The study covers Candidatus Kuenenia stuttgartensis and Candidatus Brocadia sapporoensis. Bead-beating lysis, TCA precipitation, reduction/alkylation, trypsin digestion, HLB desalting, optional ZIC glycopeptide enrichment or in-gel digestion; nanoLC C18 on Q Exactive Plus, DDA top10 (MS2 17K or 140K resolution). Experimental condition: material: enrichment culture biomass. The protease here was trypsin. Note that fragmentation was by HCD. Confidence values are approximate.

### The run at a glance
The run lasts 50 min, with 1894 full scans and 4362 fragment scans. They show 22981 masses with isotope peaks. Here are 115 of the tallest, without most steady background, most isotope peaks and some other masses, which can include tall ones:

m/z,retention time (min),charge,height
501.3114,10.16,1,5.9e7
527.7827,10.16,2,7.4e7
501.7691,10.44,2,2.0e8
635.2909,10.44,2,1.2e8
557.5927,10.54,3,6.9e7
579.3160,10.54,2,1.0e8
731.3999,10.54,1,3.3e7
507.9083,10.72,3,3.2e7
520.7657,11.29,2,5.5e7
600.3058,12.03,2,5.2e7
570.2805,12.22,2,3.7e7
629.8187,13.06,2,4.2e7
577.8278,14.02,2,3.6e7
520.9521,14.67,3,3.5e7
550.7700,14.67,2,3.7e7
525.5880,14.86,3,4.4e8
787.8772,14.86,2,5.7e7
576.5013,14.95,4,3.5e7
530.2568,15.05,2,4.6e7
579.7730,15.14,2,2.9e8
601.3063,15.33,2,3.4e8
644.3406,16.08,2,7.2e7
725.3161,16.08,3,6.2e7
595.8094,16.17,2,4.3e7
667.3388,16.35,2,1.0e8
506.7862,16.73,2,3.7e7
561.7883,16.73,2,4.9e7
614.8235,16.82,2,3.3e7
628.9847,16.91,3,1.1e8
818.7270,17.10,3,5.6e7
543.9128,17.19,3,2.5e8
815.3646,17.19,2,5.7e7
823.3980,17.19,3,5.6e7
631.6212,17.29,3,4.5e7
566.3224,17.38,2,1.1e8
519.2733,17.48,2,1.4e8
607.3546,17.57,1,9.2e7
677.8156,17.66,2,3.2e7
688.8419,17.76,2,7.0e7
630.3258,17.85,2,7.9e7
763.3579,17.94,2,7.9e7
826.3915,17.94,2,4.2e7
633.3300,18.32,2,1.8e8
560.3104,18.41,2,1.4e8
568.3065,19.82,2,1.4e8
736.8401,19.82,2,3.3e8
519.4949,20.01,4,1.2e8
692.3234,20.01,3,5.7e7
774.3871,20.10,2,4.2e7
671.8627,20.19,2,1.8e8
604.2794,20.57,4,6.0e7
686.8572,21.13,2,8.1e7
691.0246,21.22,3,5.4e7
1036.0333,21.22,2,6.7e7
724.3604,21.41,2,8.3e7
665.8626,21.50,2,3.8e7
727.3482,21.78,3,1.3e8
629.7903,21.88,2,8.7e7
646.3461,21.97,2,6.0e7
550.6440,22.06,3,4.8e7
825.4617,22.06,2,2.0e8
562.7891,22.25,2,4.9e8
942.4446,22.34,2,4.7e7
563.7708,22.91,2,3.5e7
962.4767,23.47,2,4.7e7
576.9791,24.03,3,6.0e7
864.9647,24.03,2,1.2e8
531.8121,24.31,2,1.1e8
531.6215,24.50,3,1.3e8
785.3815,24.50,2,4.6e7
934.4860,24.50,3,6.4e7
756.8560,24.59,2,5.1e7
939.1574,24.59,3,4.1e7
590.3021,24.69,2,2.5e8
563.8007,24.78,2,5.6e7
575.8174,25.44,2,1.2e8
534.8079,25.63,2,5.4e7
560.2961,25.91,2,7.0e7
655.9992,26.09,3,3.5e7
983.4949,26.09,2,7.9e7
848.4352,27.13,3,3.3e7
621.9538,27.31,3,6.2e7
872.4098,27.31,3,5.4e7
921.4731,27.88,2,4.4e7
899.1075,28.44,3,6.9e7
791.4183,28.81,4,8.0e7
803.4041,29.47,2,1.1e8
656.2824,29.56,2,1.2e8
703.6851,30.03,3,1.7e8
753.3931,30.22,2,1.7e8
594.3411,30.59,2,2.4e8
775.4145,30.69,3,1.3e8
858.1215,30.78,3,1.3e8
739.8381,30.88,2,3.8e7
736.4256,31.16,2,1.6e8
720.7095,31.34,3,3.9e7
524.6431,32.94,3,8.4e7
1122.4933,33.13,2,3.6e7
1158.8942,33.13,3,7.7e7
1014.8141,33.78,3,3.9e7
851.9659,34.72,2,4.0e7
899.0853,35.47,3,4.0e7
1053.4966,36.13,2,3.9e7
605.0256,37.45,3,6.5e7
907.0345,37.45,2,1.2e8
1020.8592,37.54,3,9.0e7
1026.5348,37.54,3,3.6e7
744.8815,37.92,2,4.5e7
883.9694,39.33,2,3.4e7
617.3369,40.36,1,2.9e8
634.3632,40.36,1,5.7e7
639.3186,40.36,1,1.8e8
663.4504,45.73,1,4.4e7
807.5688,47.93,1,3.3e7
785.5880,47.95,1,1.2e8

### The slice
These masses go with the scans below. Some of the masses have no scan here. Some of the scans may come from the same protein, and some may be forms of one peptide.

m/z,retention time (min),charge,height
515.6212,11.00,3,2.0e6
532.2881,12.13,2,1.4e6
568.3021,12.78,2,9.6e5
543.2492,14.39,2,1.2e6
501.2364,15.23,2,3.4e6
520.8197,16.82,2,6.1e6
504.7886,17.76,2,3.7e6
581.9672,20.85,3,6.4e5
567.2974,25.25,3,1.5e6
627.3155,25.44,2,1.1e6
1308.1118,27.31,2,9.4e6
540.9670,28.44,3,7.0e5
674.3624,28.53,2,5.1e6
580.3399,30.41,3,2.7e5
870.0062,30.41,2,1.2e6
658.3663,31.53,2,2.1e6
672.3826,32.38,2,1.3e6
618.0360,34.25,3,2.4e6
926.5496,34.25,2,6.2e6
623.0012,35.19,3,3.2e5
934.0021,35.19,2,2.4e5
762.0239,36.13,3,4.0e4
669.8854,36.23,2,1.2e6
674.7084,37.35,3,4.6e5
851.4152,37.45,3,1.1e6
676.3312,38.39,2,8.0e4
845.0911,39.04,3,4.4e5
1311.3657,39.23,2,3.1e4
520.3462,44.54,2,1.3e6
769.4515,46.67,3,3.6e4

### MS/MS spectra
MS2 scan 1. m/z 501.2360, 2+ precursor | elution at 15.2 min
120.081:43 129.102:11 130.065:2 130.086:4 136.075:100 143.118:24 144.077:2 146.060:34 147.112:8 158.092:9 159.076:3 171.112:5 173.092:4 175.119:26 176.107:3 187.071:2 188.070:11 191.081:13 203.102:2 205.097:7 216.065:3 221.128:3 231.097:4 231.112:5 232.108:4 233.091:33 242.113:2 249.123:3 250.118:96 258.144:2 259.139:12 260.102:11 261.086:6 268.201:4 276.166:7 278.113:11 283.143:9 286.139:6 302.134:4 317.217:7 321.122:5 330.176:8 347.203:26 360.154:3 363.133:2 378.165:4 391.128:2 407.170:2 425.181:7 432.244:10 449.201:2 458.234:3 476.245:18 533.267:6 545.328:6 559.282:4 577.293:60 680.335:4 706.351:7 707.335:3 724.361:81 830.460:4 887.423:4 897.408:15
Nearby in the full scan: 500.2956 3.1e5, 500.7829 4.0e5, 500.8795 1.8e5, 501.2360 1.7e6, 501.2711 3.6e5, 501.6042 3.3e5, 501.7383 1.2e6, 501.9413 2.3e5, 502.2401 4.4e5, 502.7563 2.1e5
Labelled peaks: Imm-F (120.08) | Imm-Y (136.08) | y1-NH3 (158.09) | internal-AT (173.09) | y1 (175.12) | internal-TE-CO (203.10) | internal-FT-CO (221.13) | internal-TE (231.10) | internal-FT-H2O (231.11) | internal-FT (249.12) | a2 (250.12) | y2-NH3 (259.14) | b2-H2O (260.10) | b2-NH3 (261.09) | y2 (276.17) | b2 (278.11) | internal-TEA (302.13) | y3-NH3 (330.18) | y3 (347.20) | internal-FTE-H2O (360.15) | internal-FTE (378.17) | b3-H2O (407.17) | b3 (425.18) | internal-FTEA (449.20) | y4-H2O (458.23) | y4 (476.25) | y5-H2O (559.28) | y5 (577.29) | y6-H2O (706.35) | y6-NH3 (707.34) | y6 (724.36) | y7 (887.42)
Assignment: NYFTEATR
Confidence: 99%
Protein: Cache domain-containing protein (kuste3052, Q1Q1D0, Kuenenia stuttgartiensis)

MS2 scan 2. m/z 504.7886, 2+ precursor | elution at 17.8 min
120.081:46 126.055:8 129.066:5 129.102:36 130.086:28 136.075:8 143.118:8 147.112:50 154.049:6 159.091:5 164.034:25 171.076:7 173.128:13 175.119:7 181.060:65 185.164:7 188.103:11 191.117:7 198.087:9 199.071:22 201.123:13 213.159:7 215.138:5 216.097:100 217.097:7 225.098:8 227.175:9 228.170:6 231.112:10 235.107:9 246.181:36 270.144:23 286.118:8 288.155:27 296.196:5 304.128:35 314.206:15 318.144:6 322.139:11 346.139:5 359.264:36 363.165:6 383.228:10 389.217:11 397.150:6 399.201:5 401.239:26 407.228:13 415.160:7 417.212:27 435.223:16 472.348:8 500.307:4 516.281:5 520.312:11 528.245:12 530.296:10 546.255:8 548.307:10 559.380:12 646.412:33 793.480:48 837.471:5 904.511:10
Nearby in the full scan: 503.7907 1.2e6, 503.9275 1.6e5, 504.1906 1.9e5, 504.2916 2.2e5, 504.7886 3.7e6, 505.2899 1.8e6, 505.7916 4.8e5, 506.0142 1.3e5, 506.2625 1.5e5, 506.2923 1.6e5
Labelled peaks: Imm-F (120.08) | y1-H2O (129.10) | y1-NH3 (130.09) | y1 (147.11) | internal-SI-CO (173.13) | internal-LV-CO (185.16) | a2 (188.10) | b2-H2O (198.09) | b2-NH3 (199.07) | internal-SI (201.12) | internal-LV (213.16) | b2 (216.10) | internal-FS-H2O (217.10) | internal-IL (227.18) | y2-H2O (228.17) | internal-FS (235.11) | y2 (246.18) | internal-SSI-H2O (270.14) | internal-SSI (288.16) | internal-SIL-H2O (296.20) | internal-FSS-H2O (304.13) | internal-SIL (314.21) | internal-FSS (322.14) | b3-NH3 (346.14) | y3 (359.26) | b3 (363.17) | internal-SSIL (401.24) | internal-FSSI (435.22) | y4 (472.35) | y5 (559.38) | y6 (646.41) | y7 (793.48) | y8-NH3 (904.51)
Assignment: SQFSSILVK
Confidence: 99%
Protein: Exported protein (KsCSTR_17870, Q1Q2A1, Kuenenia stuttgartiensis)

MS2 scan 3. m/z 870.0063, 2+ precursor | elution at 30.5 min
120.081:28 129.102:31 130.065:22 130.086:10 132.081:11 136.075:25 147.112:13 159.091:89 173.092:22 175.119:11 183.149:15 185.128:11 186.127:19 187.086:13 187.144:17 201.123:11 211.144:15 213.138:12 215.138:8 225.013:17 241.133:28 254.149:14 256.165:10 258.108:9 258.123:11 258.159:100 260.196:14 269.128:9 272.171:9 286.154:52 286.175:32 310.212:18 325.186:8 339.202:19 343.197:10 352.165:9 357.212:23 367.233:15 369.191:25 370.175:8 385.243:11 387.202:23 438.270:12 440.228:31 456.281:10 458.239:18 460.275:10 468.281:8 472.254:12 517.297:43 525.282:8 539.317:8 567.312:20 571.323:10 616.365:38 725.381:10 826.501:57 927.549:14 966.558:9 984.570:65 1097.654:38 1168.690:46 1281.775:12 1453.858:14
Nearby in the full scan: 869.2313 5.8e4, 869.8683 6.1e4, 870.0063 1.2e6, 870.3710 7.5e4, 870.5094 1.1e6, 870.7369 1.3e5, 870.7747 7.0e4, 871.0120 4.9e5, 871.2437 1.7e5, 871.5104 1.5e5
Labelled peaks: y1-H2O (129.10) | y1-NH3 (130.09) | y1 (147.11) | Imm-W (159.09) | internal-TA (173.09) | internal-PI-CO (183.15) | internal-AI (185.13) | internal-VT (201.12) | internal-PI (211.14) | internal-AIA (256.17) | internal-GAE (258.11) | a2 (258.16) | y2 (260.20) | b2 (286.15) | internal-TAI (286.18) | internal-PIV (310.21) | internal-AIGT (343.20) | internal-TAIA (357.21) | internal-PIVG (367.23) | b3-H2O (369.19) | internal-VTAI (385.24) | b3 (387.20) | internal-PIVGA (438.27) | b4-H2O (440.23) | b4 (458.24) | y4 (460.28) | y5 (517.30) | internal-PIVGAE (567.31) | b5 (571.32) | y6 (616.37) | y8 (826.50) | y9 (927.55) | y10-H2O (966.56) | y10 (984.57) | y11 (1097.65) | y12 (1168.69) | y13 (1281.78) | y15 (1453.86)
Assignment: WVTAIAIGTPIVGAEIK
Confidence: 99%
Protein: Assembly factor of hydrazine dehydrogenase (KsCSTR_42650, Q1PXB2, Kuenenia stuttgartiensis)

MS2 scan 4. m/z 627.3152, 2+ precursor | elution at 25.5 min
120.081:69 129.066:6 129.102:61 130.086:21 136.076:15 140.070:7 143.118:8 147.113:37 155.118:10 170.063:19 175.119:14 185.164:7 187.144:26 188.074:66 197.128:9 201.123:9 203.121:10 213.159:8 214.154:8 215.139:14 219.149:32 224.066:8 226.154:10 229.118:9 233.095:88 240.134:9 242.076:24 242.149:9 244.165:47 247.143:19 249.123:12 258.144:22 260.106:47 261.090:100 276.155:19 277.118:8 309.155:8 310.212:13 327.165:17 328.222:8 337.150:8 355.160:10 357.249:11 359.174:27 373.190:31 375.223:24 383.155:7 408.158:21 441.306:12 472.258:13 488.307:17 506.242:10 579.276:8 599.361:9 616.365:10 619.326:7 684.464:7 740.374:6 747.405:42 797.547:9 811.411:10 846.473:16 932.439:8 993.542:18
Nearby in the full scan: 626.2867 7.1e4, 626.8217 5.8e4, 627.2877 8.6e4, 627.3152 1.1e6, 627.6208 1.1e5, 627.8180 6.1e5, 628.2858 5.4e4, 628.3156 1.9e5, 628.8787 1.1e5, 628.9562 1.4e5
Labelled peaks: Imm-F (120.08) | y1-H2O (129.10) | y1-NH3 (130.09) | y1 (147.11) | a2 (233.10) | y2-H2O (258.14) | b2 (261.09) | y2 (276.16) | internal-VMQ (359.17) | internal-MQI (373.19) | y3 (375.22) | b3 (408.16) | internal-VMQI (472.26) | y4 (488.31) | internal-FVMQ (506.24) | y5 (616.37) | y6 (747.41) | y7 (846.47) | y8 (993.54)
Assignment: MEFVMQIVEK
Confidence: 99%
Protein: 5-methyltetrahydrofolate:corrinoid/iron-sulfur protein co-methyltransferase (acsE, Q1PYX7, Kuenenia stuttgartiensis)

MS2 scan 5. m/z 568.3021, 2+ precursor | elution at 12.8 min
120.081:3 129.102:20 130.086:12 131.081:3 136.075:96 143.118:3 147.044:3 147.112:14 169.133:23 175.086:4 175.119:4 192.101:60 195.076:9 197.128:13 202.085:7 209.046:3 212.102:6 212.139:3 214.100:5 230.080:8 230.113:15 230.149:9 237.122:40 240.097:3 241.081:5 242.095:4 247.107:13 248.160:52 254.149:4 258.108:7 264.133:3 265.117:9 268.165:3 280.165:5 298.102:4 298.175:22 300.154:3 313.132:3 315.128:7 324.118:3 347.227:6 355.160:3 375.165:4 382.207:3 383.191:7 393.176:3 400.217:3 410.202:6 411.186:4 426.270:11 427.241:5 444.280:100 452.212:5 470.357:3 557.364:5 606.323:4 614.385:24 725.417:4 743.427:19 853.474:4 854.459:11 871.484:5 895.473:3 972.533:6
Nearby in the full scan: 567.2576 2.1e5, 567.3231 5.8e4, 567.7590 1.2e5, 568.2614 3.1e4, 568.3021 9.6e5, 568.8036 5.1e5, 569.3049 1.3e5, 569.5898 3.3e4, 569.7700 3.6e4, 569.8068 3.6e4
Labelled peaks: y1-H2O (129.10) | y1-NH3 (130.09) | Imm-Y (136.08) | y1 (147.11) | internal-PV-CO (169.13) | internal-PV (197.13) | internal-TQ-H2O (212.10) | internal-TQ (230.11) | y2-H2O (230.15) | a2 (237.12) | internal-QE-H2O (240.10) | b2-H2O (247.11) | y2 (248.16) | internal-QE (258.11) | b2 (265.12) | internal-GLP (268.17) | internal-PVT-H2O (280.17) | internal-PVT (298.18) | internal-EGL (300.15) | internal-QEG (315.13) | y3 (347.23) | b3-H2O (375.17) | b3 (393.18) | y4-H2O (426.27) | y8-H2O^2 (427.24) | y4 (444.28) | y5 (557.36) | y6 (614.39) | y7-H2O (725.42) | y7 (743.43) | y8-H2O (853.47) | y8-NH3 (854.46) | y8 (871.48) | y9 (972.53)
Assignment: YTQEGLPVTK
Confidence: 99%
Protein: siroheme decarboxylase (nirH/nirL, Q1PXI1, Kuenenia stuttgartiensis)

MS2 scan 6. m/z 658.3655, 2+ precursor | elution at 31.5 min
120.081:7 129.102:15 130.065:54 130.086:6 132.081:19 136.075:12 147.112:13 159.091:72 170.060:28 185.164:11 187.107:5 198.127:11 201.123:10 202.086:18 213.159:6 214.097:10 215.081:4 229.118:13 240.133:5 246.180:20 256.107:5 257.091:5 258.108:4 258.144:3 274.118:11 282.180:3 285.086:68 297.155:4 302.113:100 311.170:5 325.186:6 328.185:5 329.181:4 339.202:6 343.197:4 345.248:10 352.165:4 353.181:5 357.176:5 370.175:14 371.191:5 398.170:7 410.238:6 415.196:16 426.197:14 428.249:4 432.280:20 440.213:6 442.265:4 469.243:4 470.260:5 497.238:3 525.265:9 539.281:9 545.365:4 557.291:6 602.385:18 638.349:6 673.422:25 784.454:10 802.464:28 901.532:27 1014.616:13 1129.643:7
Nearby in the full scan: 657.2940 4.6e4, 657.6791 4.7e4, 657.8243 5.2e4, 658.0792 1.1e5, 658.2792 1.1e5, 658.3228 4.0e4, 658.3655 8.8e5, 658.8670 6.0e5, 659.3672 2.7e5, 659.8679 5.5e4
Labelled peaks: y1-H2O (129.10) | y1-NH3 (130.09) | y1 (147.11) | Imm-W (159.09) | internal-IV-CO (185.16) | internal-SV (187.11) | internal-LS (201.12) | internal-IV (213.16) | internal-DI (229.12) | internal-GLS-H2O (240.13) | y2 (246.18) | internal-EAG (258.11) | internal-GLS (258.14) | a2 (274.12) | b2 (302.11) | internal-DIV (328.19) | internal-AGLS (329.18) | y3 (345.25) | internal-VEAG (357.18) | internal-EAGL (371.19) | b3 (415.20) | y4 (432.28) | y9-H2O^2 (442.27) | y5 (545.37) | y6 (602.39) | y7 (673.42) | y8-H2O (784.45) | y8 (802.46) | y9 (901.53) | y10 (1014.62) | y11 (1129.64)
Assignment: WDIVEAGLSVVK
Confidence: 99%
Protein: 5-methyltetrahydrofolate:corrinoid/iron-sulfur protein co-methyltransferase (acsE, Q1PYX7, Kuenenia stuttgartiensis)

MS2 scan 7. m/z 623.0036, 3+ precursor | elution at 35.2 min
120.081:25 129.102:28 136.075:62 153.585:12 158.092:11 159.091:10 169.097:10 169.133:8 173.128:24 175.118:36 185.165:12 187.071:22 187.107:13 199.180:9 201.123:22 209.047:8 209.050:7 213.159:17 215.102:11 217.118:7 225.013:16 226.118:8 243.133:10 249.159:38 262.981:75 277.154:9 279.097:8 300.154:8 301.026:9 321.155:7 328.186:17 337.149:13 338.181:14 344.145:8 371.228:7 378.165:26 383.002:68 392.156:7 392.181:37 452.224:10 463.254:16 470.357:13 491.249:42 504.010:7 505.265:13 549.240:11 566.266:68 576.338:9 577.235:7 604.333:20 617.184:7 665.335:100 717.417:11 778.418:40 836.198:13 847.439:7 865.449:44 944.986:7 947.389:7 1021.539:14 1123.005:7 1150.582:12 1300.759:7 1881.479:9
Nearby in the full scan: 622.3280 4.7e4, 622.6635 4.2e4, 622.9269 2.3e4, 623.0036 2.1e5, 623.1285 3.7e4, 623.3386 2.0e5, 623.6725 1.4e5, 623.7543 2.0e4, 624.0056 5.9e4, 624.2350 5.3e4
Labelled peaks: Imm-Y (136.08) | y1-NH3 (158.09) | internal-VS-H2O (169.10) | internal-SL-CO (173.13) | y1 (175.12) | internal-VI-CO (185.17) | internal-EG (187.07) | internal-VS (187.11) | internal-SL (201.12) | internal-VI (213.16) | internal-DV (215.10) | internal-IE (243.13) | a2 (249.16) | b2 (277.15) | internal-YD (279.10) | internal-IEG (300.15) | y2-NH3 (321.16) | internal-DVI (328.19) | y2 (338.18) | internal-YDV (378.17) | internal-NNY (392.16) | b3 (392.18) | y3 (452.22) | a4 (463.25) | b4 (491.25) | y4-NH3 (549.24) | y4 (566.27) | a5 (576.34) | b5 (604.33) | y5 (665.34) | b6 (717.42) | y6 (778.42) | y7-H2O (847.44) | y7 (865.45) | y9 (1021.54) | y10 (1150.58)
Assignment: IYDVIIEGVSLVNNYR
Confidence: 99%
Protein: Exported protein (KsCSTR_17870, Q1Q2A1, Kuenenia stuttgartiensis)

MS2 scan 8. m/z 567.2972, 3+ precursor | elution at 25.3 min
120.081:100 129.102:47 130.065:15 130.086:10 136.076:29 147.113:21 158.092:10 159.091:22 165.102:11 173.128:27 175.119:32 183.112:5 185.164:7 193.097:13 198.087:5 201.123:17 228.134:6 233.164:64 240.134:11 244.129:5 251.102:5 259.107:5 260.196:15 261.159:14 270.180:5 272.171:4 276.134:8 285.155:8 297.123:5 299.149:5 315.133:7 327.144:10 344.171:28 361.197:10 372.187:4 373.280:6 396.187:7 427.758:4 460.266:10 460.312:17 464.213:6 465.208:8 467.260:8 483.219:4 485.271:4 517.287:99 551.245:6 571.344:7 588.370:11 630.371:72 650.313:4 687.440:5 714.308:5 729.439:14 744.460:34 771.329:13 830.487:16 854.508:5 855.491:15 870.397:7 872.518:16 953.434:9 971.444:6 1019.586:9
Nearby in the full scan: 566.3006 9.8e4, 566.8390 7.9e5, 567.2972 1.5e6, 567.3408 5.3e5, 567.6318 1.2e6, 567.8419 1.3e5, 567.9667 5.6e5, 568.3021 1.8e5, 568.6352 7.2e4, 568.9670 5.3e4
Labelled peaks: Imm-Y (136.08) | y1-NH3 (158.09) | Imm-W (159.09) | y1 (175.12) | a2 (193.10) | internal-SGV (244.13) | internal-VLG (270.18) | y2-NH3 (344.17) | y2 (361.20) | y3 (460.27) | b4 (464.21) | y4 (517.29) | y5 (630.37) | b6 (714.31) | y6 (729.44) | b7 (771.33) | y7 (830.49) | b8 (870.40) | b9-H2O (953.43) | b9 (971.44)
Assignment: GYKDYSGVTVLGVWR
Confidence: 99%
Protein: Cache domain-containing protein (kuste3052, Q1Q1D0, Kuenenia stuttgartiensis)

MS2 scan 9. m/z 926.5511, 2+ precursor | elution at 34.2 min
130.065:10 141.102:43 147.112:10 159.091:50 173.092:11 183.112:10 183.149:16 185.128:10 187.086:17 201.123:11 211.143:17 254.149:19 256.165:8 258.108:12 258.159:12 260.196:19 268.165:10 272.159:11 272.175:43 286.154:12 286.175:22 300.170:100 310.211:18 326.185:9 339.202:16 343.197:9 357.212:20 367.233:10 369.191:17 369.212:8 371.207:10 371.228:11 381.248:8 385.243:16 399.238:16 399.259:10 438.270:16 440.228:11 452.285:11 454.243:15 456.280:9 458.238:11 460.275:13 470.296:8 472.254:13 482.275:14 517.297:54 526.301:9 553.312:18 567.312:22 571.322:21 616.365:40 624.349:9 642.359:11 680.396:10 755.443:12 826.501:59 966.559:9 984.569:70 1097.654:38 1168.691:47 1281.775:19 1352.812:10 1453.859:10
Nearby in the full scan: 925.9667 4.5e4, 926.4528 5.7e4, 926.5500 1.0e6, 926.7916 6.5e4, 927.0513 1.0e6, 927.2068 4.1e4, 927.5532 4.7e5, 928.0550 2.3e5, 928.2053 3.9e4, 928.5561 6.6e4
Against scan 3, this peptide measures about 113.09 Da heavier. The peaks in common include scan 3's y5, y6, y8, y10, y11, y12, y13 and y15. Shifted by that mass: scan 3's b2 to 399.24 (b3 here), b4 to 571.32 (b5 here).
Labelled peaks: y1 (147.11) | Imm-W (159.09) | internal-TA (173.09) | internal-VT-H2O (183.11) | internal-PI-CO (183.15) | internal-AI (185.13) | internal-VT (201.12) | internal-PI (211.14) | internal-VTA-H2O (254.15) | internal-AIA (256.17) | internal-GAE (258.11) | internal-WV-CO (258.16) | y2 (260.20) | internal-TAI-H2O (268.17) | internal-VTA (272.16) | a2 (272.18) | internal-WV (286.15) | internal-TAI (286.18) | b2 (300.17) | internal-PIV (310.21) | internal-AIGT (343.20) | internal-TAIA (357.21) | internal-PIVG (367.23) | internal-IGTP (369.21) | y3-H2O (371.23) | internal-VTAI (385.24) | b3 (399.24) | internal-PIVGA (438.27) | internal-WVTA (458.24) | y4 (460.28) | b4-H2O (482.28) | y5 (517.30) | b5-H2O (553.31) | internal-PIVGAE (567.31) | b5 (571.32) | y6 (616.37) | b7 (755.44) | y8 (826.50) | y10-H2O (966.56) | y10 (984.57) | y11 (1097.65) | y12 (1168.69) | y13 (1281.78) | y14 (1352.81) | y15 (1453.86)
Assignment: LWVTAIAIGTPIVGAEIK
Confidence: 99%
Protein: Assembly factor of hydrazine dehydrogenase (KsCSTR_42650, Q1PXB2, Kuenenia stuttgartiensis)

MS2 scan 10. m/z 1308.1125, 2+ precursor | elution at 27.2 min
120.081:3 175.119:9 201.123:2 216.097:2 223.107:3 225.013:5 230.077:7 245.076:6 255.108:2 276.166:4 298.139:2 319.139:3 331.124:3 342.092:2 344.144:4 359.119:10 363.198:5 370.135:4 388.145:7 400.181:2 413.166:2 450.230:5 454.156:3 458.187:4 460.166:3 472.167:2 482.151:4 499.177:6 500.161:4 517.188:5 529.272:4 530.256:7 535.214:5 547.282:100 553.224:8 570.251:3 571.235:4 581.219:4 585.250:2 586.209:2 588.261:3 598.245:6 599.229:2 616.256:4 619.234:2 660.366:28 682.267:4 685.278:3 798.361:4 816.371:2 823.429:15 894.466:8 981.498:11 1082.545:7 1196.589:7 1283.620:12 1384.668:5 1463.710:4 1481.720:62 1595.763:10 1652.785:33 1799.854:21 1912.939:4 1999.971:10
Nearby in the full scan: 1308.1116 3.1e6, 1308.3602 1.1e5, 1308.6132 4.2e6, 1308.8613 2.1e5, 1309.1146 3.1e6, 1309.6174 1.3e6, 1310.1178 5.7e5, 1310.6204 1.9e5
Labelled peaks: -
Assignment: unidentified

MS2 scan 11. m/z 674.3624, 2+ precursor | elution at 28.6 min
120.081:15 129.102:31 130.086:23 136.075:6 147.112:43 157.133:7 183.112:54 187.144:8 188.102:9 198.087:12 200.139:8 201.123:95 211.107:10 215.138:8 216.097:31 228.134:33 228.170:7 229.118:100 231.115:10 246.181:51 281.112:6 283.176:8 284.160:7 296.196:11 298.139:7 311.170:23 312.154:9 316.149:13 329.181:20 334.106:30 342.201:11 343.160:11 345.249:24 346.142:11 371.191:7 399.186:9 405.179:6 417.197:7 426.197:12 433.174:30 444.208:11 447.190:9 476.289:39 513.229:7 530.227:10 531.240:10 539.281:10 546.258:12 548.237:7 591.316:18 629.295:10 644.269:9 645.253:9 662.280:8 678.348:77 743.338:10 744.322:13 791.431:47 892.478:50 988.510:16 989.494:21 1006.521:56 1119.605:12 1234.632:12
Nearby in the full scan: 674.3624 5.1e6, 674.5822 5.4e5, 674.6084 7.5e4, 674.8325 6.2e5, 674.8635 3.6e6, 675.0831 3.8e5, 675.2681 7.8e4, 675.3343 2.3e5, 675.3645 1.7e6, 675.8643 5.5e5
Labelled peaks: y1-H2O (129.10) | y1-NH3 (130.09) | y1 (147.11) | internal-TL-CO (187.14) | internal-NT-CO (188.10) | internal-NT-H2O (198.09) | internal-IN-CO (200.14) | a2 (201.12) | b2-H2O (211.11) | internal-TL (215.14) | internal-NT (216.10) | internal-IN (228.13) | y2-H2O (228.17) | b2 (229.12) | internal-MV (231.12) | y2 (246.18) | internal-LSD-H2O (298.14) | internal-INT-H2O (311.17) | internal-LSD (316.15) | internal-INT (329.18) | internal-SDM (334.11) | b3 (342.20) | internal-DIN (343.16) | y3 (345.25) | internal-DMV (346.14) | internal-TLSD (417.20) | internal-SDMV (433.17) | internal-DINT (444.21) | internal-LSDM (447.19) | y4 (476.29) | b5-H2O (539.28) | y5 (591.32) | y6 (678.35) | y7 (791.43) | y8 (892.48) | y9-H2O (988.51) | y9-NH3 (989.49) | y9 (1006.52) | y10 (1119.61) | y11 (1234.63)
Assignment: LDINTLSDMVVK
Confidence: 99%
Protein: Cache domain-containing protein (kuste3052, Q1Q1D0, Kuenenia stuttgartiensis)

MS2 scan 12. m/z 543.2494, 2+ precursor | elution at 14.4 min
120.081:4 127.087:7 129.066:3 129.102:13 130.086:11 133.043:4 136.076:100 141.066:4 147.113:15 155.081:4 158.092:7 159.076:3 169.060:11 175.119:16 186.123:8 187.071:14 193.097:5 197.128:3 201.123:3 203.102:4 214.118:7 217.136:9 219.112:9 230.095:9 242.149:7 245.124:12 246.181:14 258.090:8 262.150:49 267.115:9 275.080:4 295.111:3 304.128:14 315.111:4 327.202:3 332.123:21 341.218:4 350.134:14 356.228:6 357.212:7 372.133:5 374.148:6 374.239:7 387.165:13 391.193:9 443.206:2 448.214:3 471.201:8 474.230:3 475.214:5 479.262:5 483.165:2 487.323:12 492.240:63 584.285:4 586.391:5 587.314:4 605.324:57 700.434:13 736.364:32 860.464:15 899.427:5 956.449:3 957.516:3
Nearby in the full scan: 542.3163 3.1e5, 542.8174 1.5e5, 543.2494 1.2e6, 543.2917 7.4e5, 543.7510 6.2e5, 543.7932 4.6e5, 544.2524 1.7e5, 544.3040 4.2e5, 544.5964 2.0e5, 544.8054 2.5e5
Labelled peaks: Imm-Y (136.08) | y1-NH3 (158.09) | a2 (159.08) | b2-H2O (169.06) | y1 (175.12) | b2 (187.07) | y2-NH3 (245.12) | y2 (262.15) | internal-YM-CO (267.12) | internal-YM (295.11) | b3-H2O (332.12) | b3 (350.13) | y3 (391.19) | y4-H2O (474.23) | y4-NH3 (475.21) | y4 (492.24) | y5-H2O (587.31) | y5 (605.32) | y6 (736.36) | y7 (899.43) | y8 (956.45)
Assignment: EGYMITESR
Confidence: 99%
Protein: Cache domain-containing protein (kuste3052, Q1Q1D0, Kuenenia stuttgartiensis)
Probably co-isolated: AGPC(+57.02)NVLQVK, 2+, precursor 543.29. Ions: b2 (129.07) | y1 (147.11) | y2 (246.18) | y3 (374.24) | y4 (487.32) | y5 (586.39) | y6 (700.43) | y7 (860.46) | y8 (957.52)

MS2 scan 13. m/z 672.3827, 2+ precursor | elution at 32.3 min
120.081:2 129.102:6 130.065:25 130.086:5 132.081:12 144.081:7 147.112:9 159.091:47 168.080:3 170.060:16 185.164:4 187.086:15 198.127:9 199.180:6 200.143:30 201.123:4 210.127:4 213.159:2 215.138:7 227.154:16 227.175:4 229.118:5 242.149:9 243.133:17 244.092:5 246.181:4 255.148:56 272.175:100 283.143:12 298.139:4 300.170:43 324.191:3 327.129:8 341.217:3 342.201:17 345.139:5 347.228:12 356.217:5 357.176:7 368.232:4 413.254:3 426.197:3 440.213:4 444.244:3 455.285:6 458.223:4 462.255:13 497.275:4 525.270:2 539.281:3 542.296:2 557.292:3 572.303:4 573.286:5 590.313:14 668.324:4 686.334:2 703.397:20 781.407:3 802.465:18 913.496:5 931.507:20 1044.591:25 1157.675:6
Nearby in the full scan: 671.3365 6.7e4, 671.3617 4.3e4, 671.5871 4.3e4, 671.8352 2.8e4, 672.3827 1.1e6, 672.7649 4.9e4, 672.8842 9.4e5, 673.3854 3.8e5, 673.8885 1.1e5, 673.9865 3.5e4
Labelled peaks: y1-H2O (129.10) | y1-NH3 (130.09) | y1 (147.11) | Imm-W (159.09) | internal-VI-CO (185.16) | internal-LI-CO (199.18) | internal-TV (201.12) | internal-VI (213.16) | internal-IE-CO (215.14) | internal-LI (227.18) | internal-EV (229.12) | internal-IQ (242.15) | internal-IE (243.13) | internal-QD (244.09) | y2 (246.18) | a2 (272.18) | b2 (300.17) | internal-IEV-H2O (324.19) | internal-QDT-H2O (327.13) | internal-VIQ (341.22) | internal-IEV (342.20) | internal-QDT (345.14) | y3 (347.23) | internal-LIE (356.22) | internal-IQD (357.18) | b3 (413.25) | y4-H2O (444.24) | internal-LIEV (455.29) | internal-IQDT (458.22) | y4 (462.26) | b4 (542.30) | y5-H2O (572.30) | y5-NH3 (573.29) | y5 (590.31) | y6 (703.40) | y7 (802.47) | y8-H2O (913.50) | y8 (931.51) | y9 (1044.59) | y10 (1157.68)
Assignment: WLIEVIQDTVK
Confidence: 99%
Protein: 5-methyltetrahydrofolate:corrinoid/iron-sulfur protein co-methyltransferase (acsE, Q1PYX7, Kuenenia stuttgartiensis)

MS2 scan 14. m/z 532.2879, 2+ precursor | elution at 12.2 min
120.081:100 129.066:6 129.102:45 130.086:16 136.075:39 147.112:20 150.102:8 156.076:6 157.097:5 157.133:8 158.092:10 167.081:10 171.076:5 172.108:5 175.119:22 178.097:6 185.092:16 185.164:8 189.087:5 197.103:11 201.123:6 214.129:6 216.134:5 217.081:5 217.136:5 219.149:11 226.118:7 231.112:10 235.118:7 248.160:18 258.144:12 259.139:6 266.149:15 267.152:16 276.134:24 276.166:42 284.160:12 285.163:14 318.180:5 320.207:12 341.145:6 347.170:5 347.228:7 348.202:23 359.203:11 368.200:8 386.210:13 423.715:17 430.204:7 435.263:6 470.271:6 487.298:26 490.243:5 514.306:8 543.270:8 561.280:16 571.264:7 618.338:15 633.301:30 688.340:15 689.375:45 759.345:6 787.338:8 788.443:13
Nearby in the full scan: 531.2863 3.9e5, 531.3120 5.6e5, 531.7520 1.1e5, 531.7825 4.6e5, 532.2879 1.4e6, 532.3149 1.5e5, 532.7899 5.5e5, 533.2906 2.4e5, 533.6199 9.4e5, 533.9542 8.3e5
Labelled peaks: Imm-F (120.08) | b2 (129.07) | y1-H2O (129.10) | y1-NH3 (130.09) | y1 (147.11) | b3 (276.13) | internal-AFV (318.18) | y7-NH3^2 (386.21) | y4-NH3 (470.27) | y4 (487.30) | y5 (618.34) | y6 (689.38) | y7 (788.44)
Assignment: GAFVAMPSRK
Confidence: 99%
Protein: Putative septation protein SpoVG (spoVG, Q1PZC8, Kuenenia stuttgartiensis)

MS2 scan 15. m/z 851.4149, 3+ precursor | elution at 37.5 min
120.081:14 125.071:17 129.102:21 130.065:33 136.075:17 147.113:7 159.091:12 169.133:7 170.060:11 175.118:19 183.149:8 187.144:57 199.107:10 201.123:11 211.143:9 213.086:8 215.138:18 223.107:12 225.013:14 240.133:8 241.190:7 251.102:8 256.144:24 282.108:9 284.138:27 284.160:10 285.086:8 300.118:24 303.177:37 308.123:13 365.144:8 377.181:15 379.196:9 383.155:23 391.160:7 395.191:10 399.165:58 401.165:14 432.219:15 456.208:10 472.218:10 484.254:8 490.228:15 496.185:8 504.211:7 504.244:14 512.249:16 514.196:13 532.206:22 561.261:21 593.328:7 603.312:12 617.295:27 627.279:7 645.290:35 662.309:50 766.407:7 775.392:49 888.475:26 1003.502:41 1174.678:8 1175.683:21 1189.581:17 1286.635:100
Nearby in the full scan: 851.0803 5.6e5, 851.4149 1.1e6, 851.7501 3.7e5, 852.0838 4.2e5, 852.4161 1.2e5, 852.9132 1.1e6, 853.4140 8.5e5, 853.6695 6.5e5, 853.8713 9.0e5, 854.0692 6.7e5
Labelled peaks: Imm-Y (136.08) | Imm-W (159.09) | y1 (175.12) | b2 (201.12) | y2 (303.18) | internal-SYG (308.12) | y6-H2O^2 (379.20) | internal-PWD (399.17) | y3 (432.22) | b5-H2O (490.23) | internal-IPWD (512.25) | y4 (561.26) | y5 (662.31) | y6 (775.39) | y7 (888.48) | y8 (1003.50) | y9 (1189.58) | y10 (1286.64)
Assignment: TVSYGVPNSTM(+15.99)IPWDILTEEQR
Confidence: 99%
Protein: Cytochrome c domain-containing protein (BIY37_05455, A0A1V6M0T7, Candidatus Brocadia)

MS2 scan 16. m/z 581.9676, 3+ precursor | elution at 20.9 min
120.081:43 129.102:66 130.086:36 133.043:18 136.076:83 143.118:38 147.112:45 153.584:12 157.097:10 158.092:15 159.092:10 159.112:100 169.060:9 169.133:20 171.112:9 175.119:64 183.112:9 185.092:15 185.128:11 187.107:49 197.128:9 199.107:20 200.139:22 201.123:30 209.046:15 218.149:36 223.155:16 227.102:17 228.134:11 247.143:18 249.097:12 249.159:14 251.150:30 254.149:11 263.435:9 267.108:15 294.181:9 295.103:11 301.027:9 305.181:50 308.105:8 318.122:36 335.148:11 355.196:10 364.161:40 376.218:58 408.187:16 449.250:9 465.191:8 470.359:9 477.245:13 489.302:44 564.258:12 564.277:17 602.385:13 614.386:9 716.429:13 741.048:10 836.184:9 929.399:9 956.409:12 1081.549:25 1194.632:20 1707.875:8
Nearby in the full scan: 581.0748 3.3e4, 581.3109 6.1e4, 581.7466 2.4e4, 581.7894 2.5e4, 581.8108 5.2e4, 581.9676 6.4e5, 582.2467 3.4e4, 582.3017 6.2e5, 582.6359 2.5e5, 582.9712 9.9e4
Labelled peaks: y1-H2O (129.10) | y1-NH3 (130.09) | Imm-Y (136.08) | y1 (147.11) | internal-SP-CO (157.10) | a2 (159.11) | internal-SP (185.09) | internal-LA (185.13) | b2 (187.11) | internal-PE-CO (199.11) | y2-H2O (200.14) | y2-NH3 (201.12) | y2 (218.15) | internal-HL-CO (223.16) | internal-PE (227.10) | internal-NL (228.13) | internal-EH-H2O (249.10) | internal-HL (251.15) | internal-EH (267.11) | y3 (305.18) | internal-PEH (364.16) | y4 (376.22) | internal-PEHL (477.25) | y5 (489.30) | internal-PEHLS (564.28) | y6 (602.39) | y7 (716.43) | y10 (1081.55) | y11 (1194.63)
Assignment: VSPEHLSYDNLLASAK
Confidence: 99%
Protein: Putative 2,5-didehydrogluconate reductase (2-dehydro-D-gluconate-forming) (KsCSTR_01390, Q1PV10, Kuenenia stuttgartiensis)

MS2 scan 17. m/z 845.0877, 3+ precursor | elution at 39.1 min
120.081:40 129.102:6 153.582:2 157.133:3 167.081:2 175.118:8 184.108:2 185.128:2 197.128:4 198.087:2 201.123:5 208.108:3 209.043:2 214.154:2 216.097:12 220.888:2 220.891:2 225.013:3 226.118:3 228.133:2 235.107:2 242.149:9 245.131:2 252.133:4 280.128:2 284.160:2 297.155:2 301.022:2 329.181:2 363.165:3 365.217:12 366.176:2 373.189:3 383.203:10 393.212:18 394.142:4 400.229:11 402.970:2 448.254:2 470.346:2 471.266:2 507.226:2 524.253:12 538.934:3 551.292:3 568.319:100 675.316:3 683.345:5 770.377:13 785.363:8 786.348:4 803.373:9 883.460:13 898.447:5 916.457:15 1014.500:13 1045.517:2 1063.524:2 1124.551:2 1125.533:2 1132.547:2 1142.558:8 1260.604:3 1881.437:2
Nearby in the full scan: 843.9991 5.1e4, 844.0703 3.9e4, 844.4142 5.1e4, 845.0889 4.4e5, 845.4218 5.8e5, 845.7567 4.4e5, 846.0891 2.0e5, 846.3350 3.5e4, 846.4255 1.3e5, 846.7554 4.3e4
Labelled peaks: Imm-F (120.08) | internal-AL-CO (157.13) | y1 (175.12) | internal-AL (185.13) | internal-SQ-H2O (198.09) | internal-IS (201.12) | b2-H2O (208.11) | internal-QI-CO (214.15) | internal-SQ (216.10) | b2 (226.12) | internal-FS (235.11) | internal-QI (242.15) | internal-LM (245.13) | b3-NH3 (280.13) | b3 (297.16) | internal-SQI (329.18) | internal-FSQ (363.17) | internal-IQM (373.19) | y3-NH3 (383.20) | b4-NH3 (393.21) | internal-MFD (394.14) | y3 (400.23) | y4 (471.27) | internal-LMFD (507.23) | b5-NH3 (524.25) | y5-NH3 (551.29) | y5 (568.32) | internal-PALMFD (675.32) | y6 (683.35) | y7 (770.38) | b7-H2O (785.36) | b7-NH3 (786.35) | b7 (803.37) | y8 (883.46) | b8-H2O (898.45) | b8 (916.46) | y9 (1014.50) | b9-H2O (1045.52) | b9 (1063.52) | y10-H2O (1124.55) | y10-NH3 (1125.53) | b10-H2O (1132.55) | y10 (1142.56) | b11-H2O (1260.60)
Assignment: QPALMFDIFSQIQMISDPAPQR
Confidence: 99%
Protein: 5-methyltetrahydrofolate:corrinoid/iron-sulfur protein co-methyltransferase (acsE, Q1PYX7, Kuenenia stuttgartiensis)

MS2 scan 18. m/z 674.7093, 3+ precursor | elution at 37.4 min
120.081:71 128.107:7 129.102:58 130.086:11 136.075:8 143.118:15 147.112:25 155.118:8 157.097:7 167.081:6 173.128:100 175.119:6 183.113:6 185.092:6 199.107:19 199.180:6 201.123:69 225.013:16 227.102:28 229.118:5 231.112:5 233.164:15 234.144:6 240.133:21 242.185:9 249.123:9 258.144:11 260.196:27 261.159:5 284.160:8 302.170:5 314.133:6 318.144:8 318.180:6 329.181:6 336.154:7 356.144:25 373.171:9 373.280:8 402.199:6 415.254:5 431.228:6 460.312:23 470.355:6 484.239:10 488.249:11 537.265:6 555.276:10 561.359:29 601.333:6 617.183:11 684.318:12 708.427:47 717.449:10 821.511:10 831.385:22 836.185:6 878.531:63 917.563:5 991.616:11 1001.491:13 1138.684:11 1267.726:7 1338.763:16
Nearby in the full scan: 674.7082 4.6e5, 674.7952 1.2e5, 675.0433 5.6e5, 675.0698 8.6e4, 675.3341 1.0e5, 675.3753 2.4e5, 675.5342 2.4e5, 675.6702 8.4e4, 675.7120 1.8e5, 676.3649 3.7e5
Labelled peaks: Imm-F (120.08) | y1-H2O (129.10) | y1-NH3 (130.09) | y1 (147.11) | internal-SP-CO (157.10) | internal-SP-H2O (167.08) | a2 (173.13) | b2-H2O (183.11) | internal-SP (185.09) | internal-PE-CO (199.11) | b2 (201.12) | internal-PE (227.10) | internal-FT-H2O (231.11) | internal-FI-CO (233.16) | internal-EK-H2O (240.13) | y2-H2O (242.19) | internal-FT (249.12) | internal-EK (258.14) | y2 (260.20) | internal-FI (261.16) | internal-TSI-H2O (284.16) | internal-TSI (302.17) | internal-SPE (314.13) | internal-FTS-H2O (318.14) | internal-FIG (318.18) | internal-EKA (329.18) | internal-FTS (336.15) | internal-PEE (356.14) | y3 (373.28) | internal-TSIL (415.25) | y4 (460.31) | internal-PEEK (484.24) | internal-PEEKA (555.28) | y5 (561.36) | internal-PEEKAE (684.32) | y6 (708.43) | y7 (821.51) | y8 (878.53) | y9 (991.62) | y10 (1138.68) | y11 (1267.73) | y12 (1338.76)
Assignment: ISPEEKAEFIGLFTSILK
Confidence: 99%
Protein: Exported protein (KsCSTR_17870, Q1Q2A1, Kuenenia stuttgartiensis)

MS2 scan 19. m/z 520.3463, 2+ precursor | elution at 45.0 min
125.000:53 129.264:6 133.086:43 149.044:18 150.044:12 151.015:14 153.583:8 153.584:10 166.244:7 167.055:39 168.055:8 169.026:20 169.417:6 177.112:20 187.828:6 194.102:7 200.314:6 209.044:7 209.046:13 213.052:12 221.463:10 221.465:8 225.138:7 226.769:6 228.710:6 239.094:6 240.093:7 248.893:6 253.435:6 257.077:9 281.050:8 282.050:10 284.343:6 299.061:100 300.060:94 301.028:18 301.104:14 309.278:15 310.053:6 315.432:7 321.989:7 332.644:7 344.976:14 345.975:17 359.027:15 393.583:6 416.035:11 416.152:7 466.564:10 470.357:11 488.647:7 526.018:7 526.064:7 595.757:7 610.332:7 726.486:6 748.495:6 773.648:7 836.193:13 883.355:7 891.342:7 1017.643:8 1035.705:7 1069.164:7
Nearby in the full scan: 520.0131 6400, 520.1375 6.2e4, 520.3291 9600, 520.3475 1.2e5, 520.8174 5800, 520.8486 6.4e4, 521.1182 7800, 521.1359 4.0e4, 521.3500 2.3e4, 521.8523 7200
Labelled peaks: -
Assignment: no reliable match

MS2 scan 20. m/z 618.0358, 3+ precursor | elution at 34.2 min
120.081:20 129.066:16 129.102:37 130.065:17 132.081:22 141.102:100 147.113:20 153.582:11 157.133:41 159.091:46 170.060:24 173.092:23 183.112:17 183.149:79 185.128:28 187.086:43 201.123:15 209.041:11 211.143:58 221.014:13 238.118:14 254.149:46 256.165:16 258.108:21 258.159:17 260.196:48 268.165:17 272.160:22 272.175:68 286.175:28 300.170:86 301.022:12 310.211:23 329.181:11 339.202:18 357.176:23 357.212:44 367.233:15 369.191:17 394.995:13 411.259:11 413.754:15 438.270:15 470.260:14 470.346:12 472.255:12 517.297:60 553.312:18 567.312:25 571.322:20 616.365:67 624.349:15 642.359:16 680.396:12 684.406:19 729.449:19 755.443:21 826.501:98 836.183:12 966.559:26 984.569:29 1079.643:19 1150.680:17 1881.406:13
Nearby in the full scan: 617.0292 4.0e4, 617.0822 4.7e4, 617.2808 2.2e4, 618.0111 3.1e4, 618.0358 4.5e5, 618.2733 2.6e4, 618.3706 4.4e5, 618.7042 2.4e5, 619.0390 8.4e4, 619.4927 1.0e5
Same neutral mass as scan 9, in a different charge state and at about the same time. Recurring here: that scan's b5, b7, y1, y2, y5, y6, y8 and y10.
Labelled peaks: y1-H2O (129.10) | y1 (147.11) | Imm-W (159.09) | internal-VTA-H2O (254.15) | internal-AIA (256.17) | internal-GAE (258.11) | y2 (260.20) | internal-TAI-H2O (268.17) | internal-VTA (272.16) | a2 (272.18) | internal-TAI (286.18) | b2 (300.17) | internal-PIV (310.21) | internal-VGAE (357.18) | internal-TAIA (357.21) | internal-PIVG (367.23) | internal-TPIV (411.26) | y8^2 (413.75) | internal-PIVGA (438.27) | y5 (517.30) | b5-H2O (553.31) | internal-PIVGAE (567.31) | b5 (571.32) | y6 (616.37) | b6 (684.41) | y7 (729.45) | b7 (755.44) | y8 (826.50) | y10-H2O (966.56) | y10 (984.57) | y11-H2O (1079.64) | y12-H2O (1150.68)
Assignment: LWVTAIAIGTPIVGAEIK
Confidence: 99%
Protein: Assembly factor of hydrazine dehydrogenase (KsCSTR_42650, Q1PXB2, Kuenenia stuttgartiensis)

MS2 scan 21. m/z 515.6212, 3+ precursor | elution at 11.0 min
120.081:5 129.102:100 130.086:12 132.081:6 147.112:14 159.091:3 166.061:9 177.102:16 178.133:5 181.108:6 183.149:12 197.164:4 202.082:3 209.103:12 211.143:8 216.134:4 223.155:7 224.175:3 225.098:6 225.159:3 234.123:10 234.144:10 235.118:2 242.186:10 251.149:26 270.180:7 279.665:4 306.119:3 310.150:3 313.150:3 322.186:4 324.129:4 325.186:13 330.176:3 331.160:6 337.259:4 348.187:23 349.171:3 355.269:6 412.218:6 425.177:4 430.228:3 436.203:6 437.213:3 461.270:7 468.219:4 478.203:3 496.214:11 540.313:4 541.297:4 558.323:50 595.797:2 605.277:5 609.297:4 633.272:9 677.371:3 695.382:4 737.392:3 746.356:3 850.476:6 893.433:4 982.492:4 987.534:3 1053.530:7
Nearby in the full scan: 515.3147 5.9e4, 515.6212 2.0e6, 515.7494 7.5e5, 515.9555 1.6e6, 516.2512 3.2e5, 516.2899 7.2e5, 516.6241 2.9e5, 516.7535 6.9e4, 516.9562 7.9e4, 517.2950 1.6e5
Labelled peaks: y1-H2O (129.10) | y1-NH3 (130.09) | y1 (147.11) | y2-H2O (216.13) | b2-H2O (224.18) | b2-NH3 (225.16) | y2 (234.14) | b2 (242.19) | y5^2 (279.67) | internal-TAH (310.15) | internal-LHA (322.19) | internal-HAD (324.13) | internal-PIN (325.19) | y3-H2O (330.18) | y3-NH3 (331.16) | b3-H2O (337.26) | y3 (348.19) | b3 (355.27) | internal-PINS (412.22) | internal-HADT (425.18) | internal-LHAD (437.21) | y4 (461.27) | y5-H2O (540.31) | y5-NH3 (541.30) | y5 (558.32) | y11^2 (595.80) | y6-H2O (677.37) | y6 (695.38) | b8 (850.48) | y9 (982.49) | b9 (987.53) | y10 (1053.53)
Assignment: LKLHADTAHPINSK
Confidence: 99%
Protein: Putative septation protein SpoVG (spoVG, Q1PZC8, Kuenenia stuttgartiensis)

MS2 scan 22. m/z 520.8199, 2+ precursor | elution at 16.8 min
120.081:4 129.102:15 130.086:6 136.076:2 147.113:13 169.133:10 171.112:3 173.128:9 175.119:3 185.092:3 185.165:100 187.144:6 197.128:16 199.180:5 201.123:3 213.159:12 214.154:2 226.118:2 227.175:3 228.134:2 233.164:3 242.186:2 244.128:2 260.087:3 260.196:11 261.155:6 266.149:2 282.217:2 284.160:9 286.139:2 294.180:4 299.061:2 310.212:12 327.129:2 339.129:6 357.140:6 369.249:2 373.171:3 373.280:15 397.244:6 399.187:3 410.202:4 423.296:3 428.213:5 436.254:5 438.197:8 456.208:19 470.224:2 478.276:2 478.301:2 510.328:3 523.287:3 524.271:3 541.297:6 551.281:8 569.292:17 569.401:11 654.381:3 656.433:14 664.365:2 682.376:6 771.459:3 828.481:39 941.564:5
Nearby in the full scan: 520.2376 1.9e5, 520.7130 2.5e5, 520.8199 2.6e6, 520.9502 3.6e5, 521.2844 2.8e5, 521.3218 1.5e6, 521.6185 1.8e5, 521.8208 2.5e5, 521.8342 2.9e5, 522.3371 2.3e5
Labelled peaks: y1-H2O (129.10) | y1-NH3 (130.09) | y1 (147.11) | internal-PV-CO (169.13) | internal-IG (171.11) | internal-SP (185.09) | a2 (185.17) | internal-PV (197.13) | internal-IL-CO (199.18) | b2 (213.16) | internal-IL (227.18) | a3 (242.19) | internal-GDS (260.09) | y2 (260.20) | internal-SPV-H2O (266.15) | internal-SPV (284.16) | internal-IGD (286.14) | internal-PVI (310.21) | internal-GDSP (357.14) | internal-IGDS (373.17) | y3 (373.28) | internal-SPVI (397.24) | internal-DSPV (399.19) | internal-PVIL (423.30) | a6 (541.30) | b6-H2O (551.28) | b6 (569.29) | y5 (569.40) | y6 (656.43) | y7 (771.46) | y8 (828.48) | y9 (941.56)
Assignment: VIGDSPVILK
Confidence: 99%
Protein: Cache domain-containing protein (kuste3052, Q1Q1D0, Kuenenia stuttgartiensis)

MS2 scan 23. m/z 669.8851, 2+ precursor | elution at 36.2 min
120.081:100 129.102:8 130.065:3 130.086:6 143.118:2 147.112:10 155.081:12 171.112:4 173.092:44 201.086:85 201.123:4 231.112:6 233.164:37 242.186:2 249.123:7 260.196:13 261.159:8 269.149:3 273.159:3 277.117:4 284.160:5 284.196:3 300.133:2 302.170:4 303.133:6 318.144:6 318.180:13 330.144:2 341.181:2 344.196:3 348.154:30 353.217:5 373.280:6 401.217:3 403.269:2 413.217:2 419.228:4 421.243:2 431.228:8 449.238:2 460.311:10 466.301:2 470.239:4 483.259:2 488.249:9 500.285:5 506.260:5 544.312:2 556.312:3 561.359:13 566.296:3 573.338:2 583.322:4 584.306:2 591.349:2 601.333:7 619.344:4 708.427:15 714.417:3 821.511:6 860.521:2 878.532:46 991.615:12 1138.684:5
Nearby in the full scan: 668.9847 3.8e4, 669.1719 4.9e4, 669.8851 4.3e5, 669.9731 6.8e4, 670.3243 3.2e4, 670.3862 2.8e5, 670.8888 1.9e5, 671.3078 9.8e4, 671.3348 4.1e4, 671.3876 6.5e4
Relative to scan 18, this peptide measures about 683.35 Da lighter. The peaks in common include that scan's y3, y4, y5, y6, y7, y8, y9 and y10.
Labelled peaks: Imm-F (120.08) | y1-H2O (129.10) | y1-NH3 (130.09) | internal-IG-CO (143.12) | y1 (147.11) | internal-IG (171.11) | a2 (173.09) | b2 (201.09) | internal-SI (201.12) | internal-FT-H2O (231.11) | internal-FI-CO (233.16) | y2-H2O (242.19) | internal-FT (249.12) | y2 (260.20) | internal-FI (261.16) | internal-EF (277.12) | internal-TSI-H2O (284.16) | internal-IGL (284.20) | internal-TSI (302.17) | internal-FIG (318.18) | b3-H2O (330.14) | b3 (348.15) | y3 (373.28) | internal-GLFT (419.23) | internal-LFTS (449.24) | y4 (460.31) | y5 (561.36) | y6 (708.43) | y7 (821.51) | y8-H2O (860.52) | y8 (878.53) | y9 (991.62) | y10 (1138.68)
Assignment: AEFIGLFTSILK
Confidence: 99%
Protein: Exported protein (KsCSTR_17870, Q1Q2A1, Kuenenia stuttgartiensis)

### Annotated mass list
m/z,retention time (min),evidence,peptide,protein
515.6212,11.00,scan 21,LKLHADTAHPINSK,spoVG
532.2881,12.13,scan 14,GAFVAMPSRK,spoVG
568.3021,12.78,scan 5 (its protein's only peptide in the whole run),YTQEGLPVTK,nirH/nirL (rests on one peptide)
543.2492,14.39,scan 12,EGYMITESR,Cache domain-containing protein (Q1Q1D0)
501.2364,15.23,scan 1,NYFTEATR,Cache domain-containing protein (Q1Q1D0)
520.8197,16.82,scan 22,VIGDSPVILK,Cache domain-containing protein (Q1Q1D0)
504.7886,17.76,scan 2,SQFSSILVK,Exported protein (Q1Q2A1)
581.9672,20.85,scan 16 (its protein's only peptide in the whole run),VSPEHLSYDNLLASAK,"Putative 2,5-didehydrogluconate reductase (2-dehydro-D-gluconate-forming) (Q1PV10) (rests on one peptide)"
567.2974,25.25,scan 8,GYKDYSGVTVLGVWR,Cache domain-containing protein (Q1Q1D0)
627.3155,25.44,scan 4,MEFVMQIVEK,acsE
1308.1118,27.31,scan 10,unknown,-
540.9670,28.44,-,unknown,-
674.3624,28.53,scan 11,LDINTLSDMVVK,Cache domain-containing protein (Q1Q1D0)
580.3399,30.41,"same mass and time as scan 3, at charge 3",WVTAIAIGTPIVGAEIK,Assembly factor of hydrazine dehydrogenase (Q1PXB2)
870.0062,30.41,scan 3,WVTAIAIGTPIVGAEIK,Assembly factor of hydrazine dehydrogenase (Q1PXB2)
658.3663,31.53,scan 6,WDIVEAGLSVVK,acsE
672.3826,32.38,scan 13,WLIEVIQDTVK,acsE
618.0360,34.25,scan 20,LWVTAIAIGTPIVGAEIK,Assembly factor of hydrazine dehydrogenase (Q1PXB2)
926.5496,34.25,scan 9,LWVTAIAIGTPIVGAEIK,Assembly factor of hydrazine dehydrogenase (Q1PXB2)
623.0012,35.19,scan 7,IYDVIIEGVSLVNNYR,Exported protein (Q1Q2A1)
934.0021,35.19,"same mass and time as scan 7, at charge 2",IYDVIIEGVSLVNNYR,Exported protein (Q1Q2A1)
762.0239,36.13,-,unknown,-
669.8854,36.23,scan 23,AEFIGLFTSILK,Exported protein (Q1Q2A1)
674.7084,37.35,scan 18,ISPEEKAEFIGLFTSILK,Exported protein (Q1Q2A1)
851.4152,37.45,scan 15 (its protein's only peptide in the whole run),TVSYGVPNSTM(+15.99)IPWDILTEEQR,Cytochrome c domain-containing protein (A0A1V6M0T7) (rests on one peptide)
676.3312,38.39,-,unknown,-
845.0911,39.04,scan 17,QPALMFDIFSQIQMISDPAPQR,acsE
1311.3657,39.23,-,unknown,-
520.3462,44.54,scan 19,unknown,-
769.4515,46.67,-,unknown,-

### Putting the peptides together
- Scans 1, 8, 11, 12 and 22: 5 peptides of Cache domain-containing protein (kuste3052, Q1Q1D0, Kuenenia stuttgartiensis). These scans cover residues 72-81, 137-144, 194-205, 220-228 and 275-289 of its 352 residues.
- Scans 2, 7, 18 and 23: 4 peptides of Exported protein (KsCSTR_17870, Q1Q2A1, Kuenenia stuttgartiensis). These scans cover residues 86-103 and 159-183 of its 200 residues.
- Scans 3, 9 and 20: 2 peptides of Assembly factor of hydrazine dehydrogenase (KsCSTR_42650, Q1PXB2, Kuenenia stuttgartiensis). These scans cover residues 63-80 of its 144 residues.
- Scans 4, 6, 13 and 17: 4 peptides of 5-methyltetrahydrofolate:corrinoid/iron-sulfur protein co-methyltransferase (acsE, Q1PYX7, Kuenenia stuttgartiensis). These scans cover residues 59-69, 79-90, 137-146 and 172-193 of its 261 residues.
- Scans 14 and 21: 2 peptides of Putative septation protein SpoVG (spoVG, Q1PZC8, Kuenenia stuttgartiensis). These scans cover residues 45-54 and 92-105 of its 151 residues.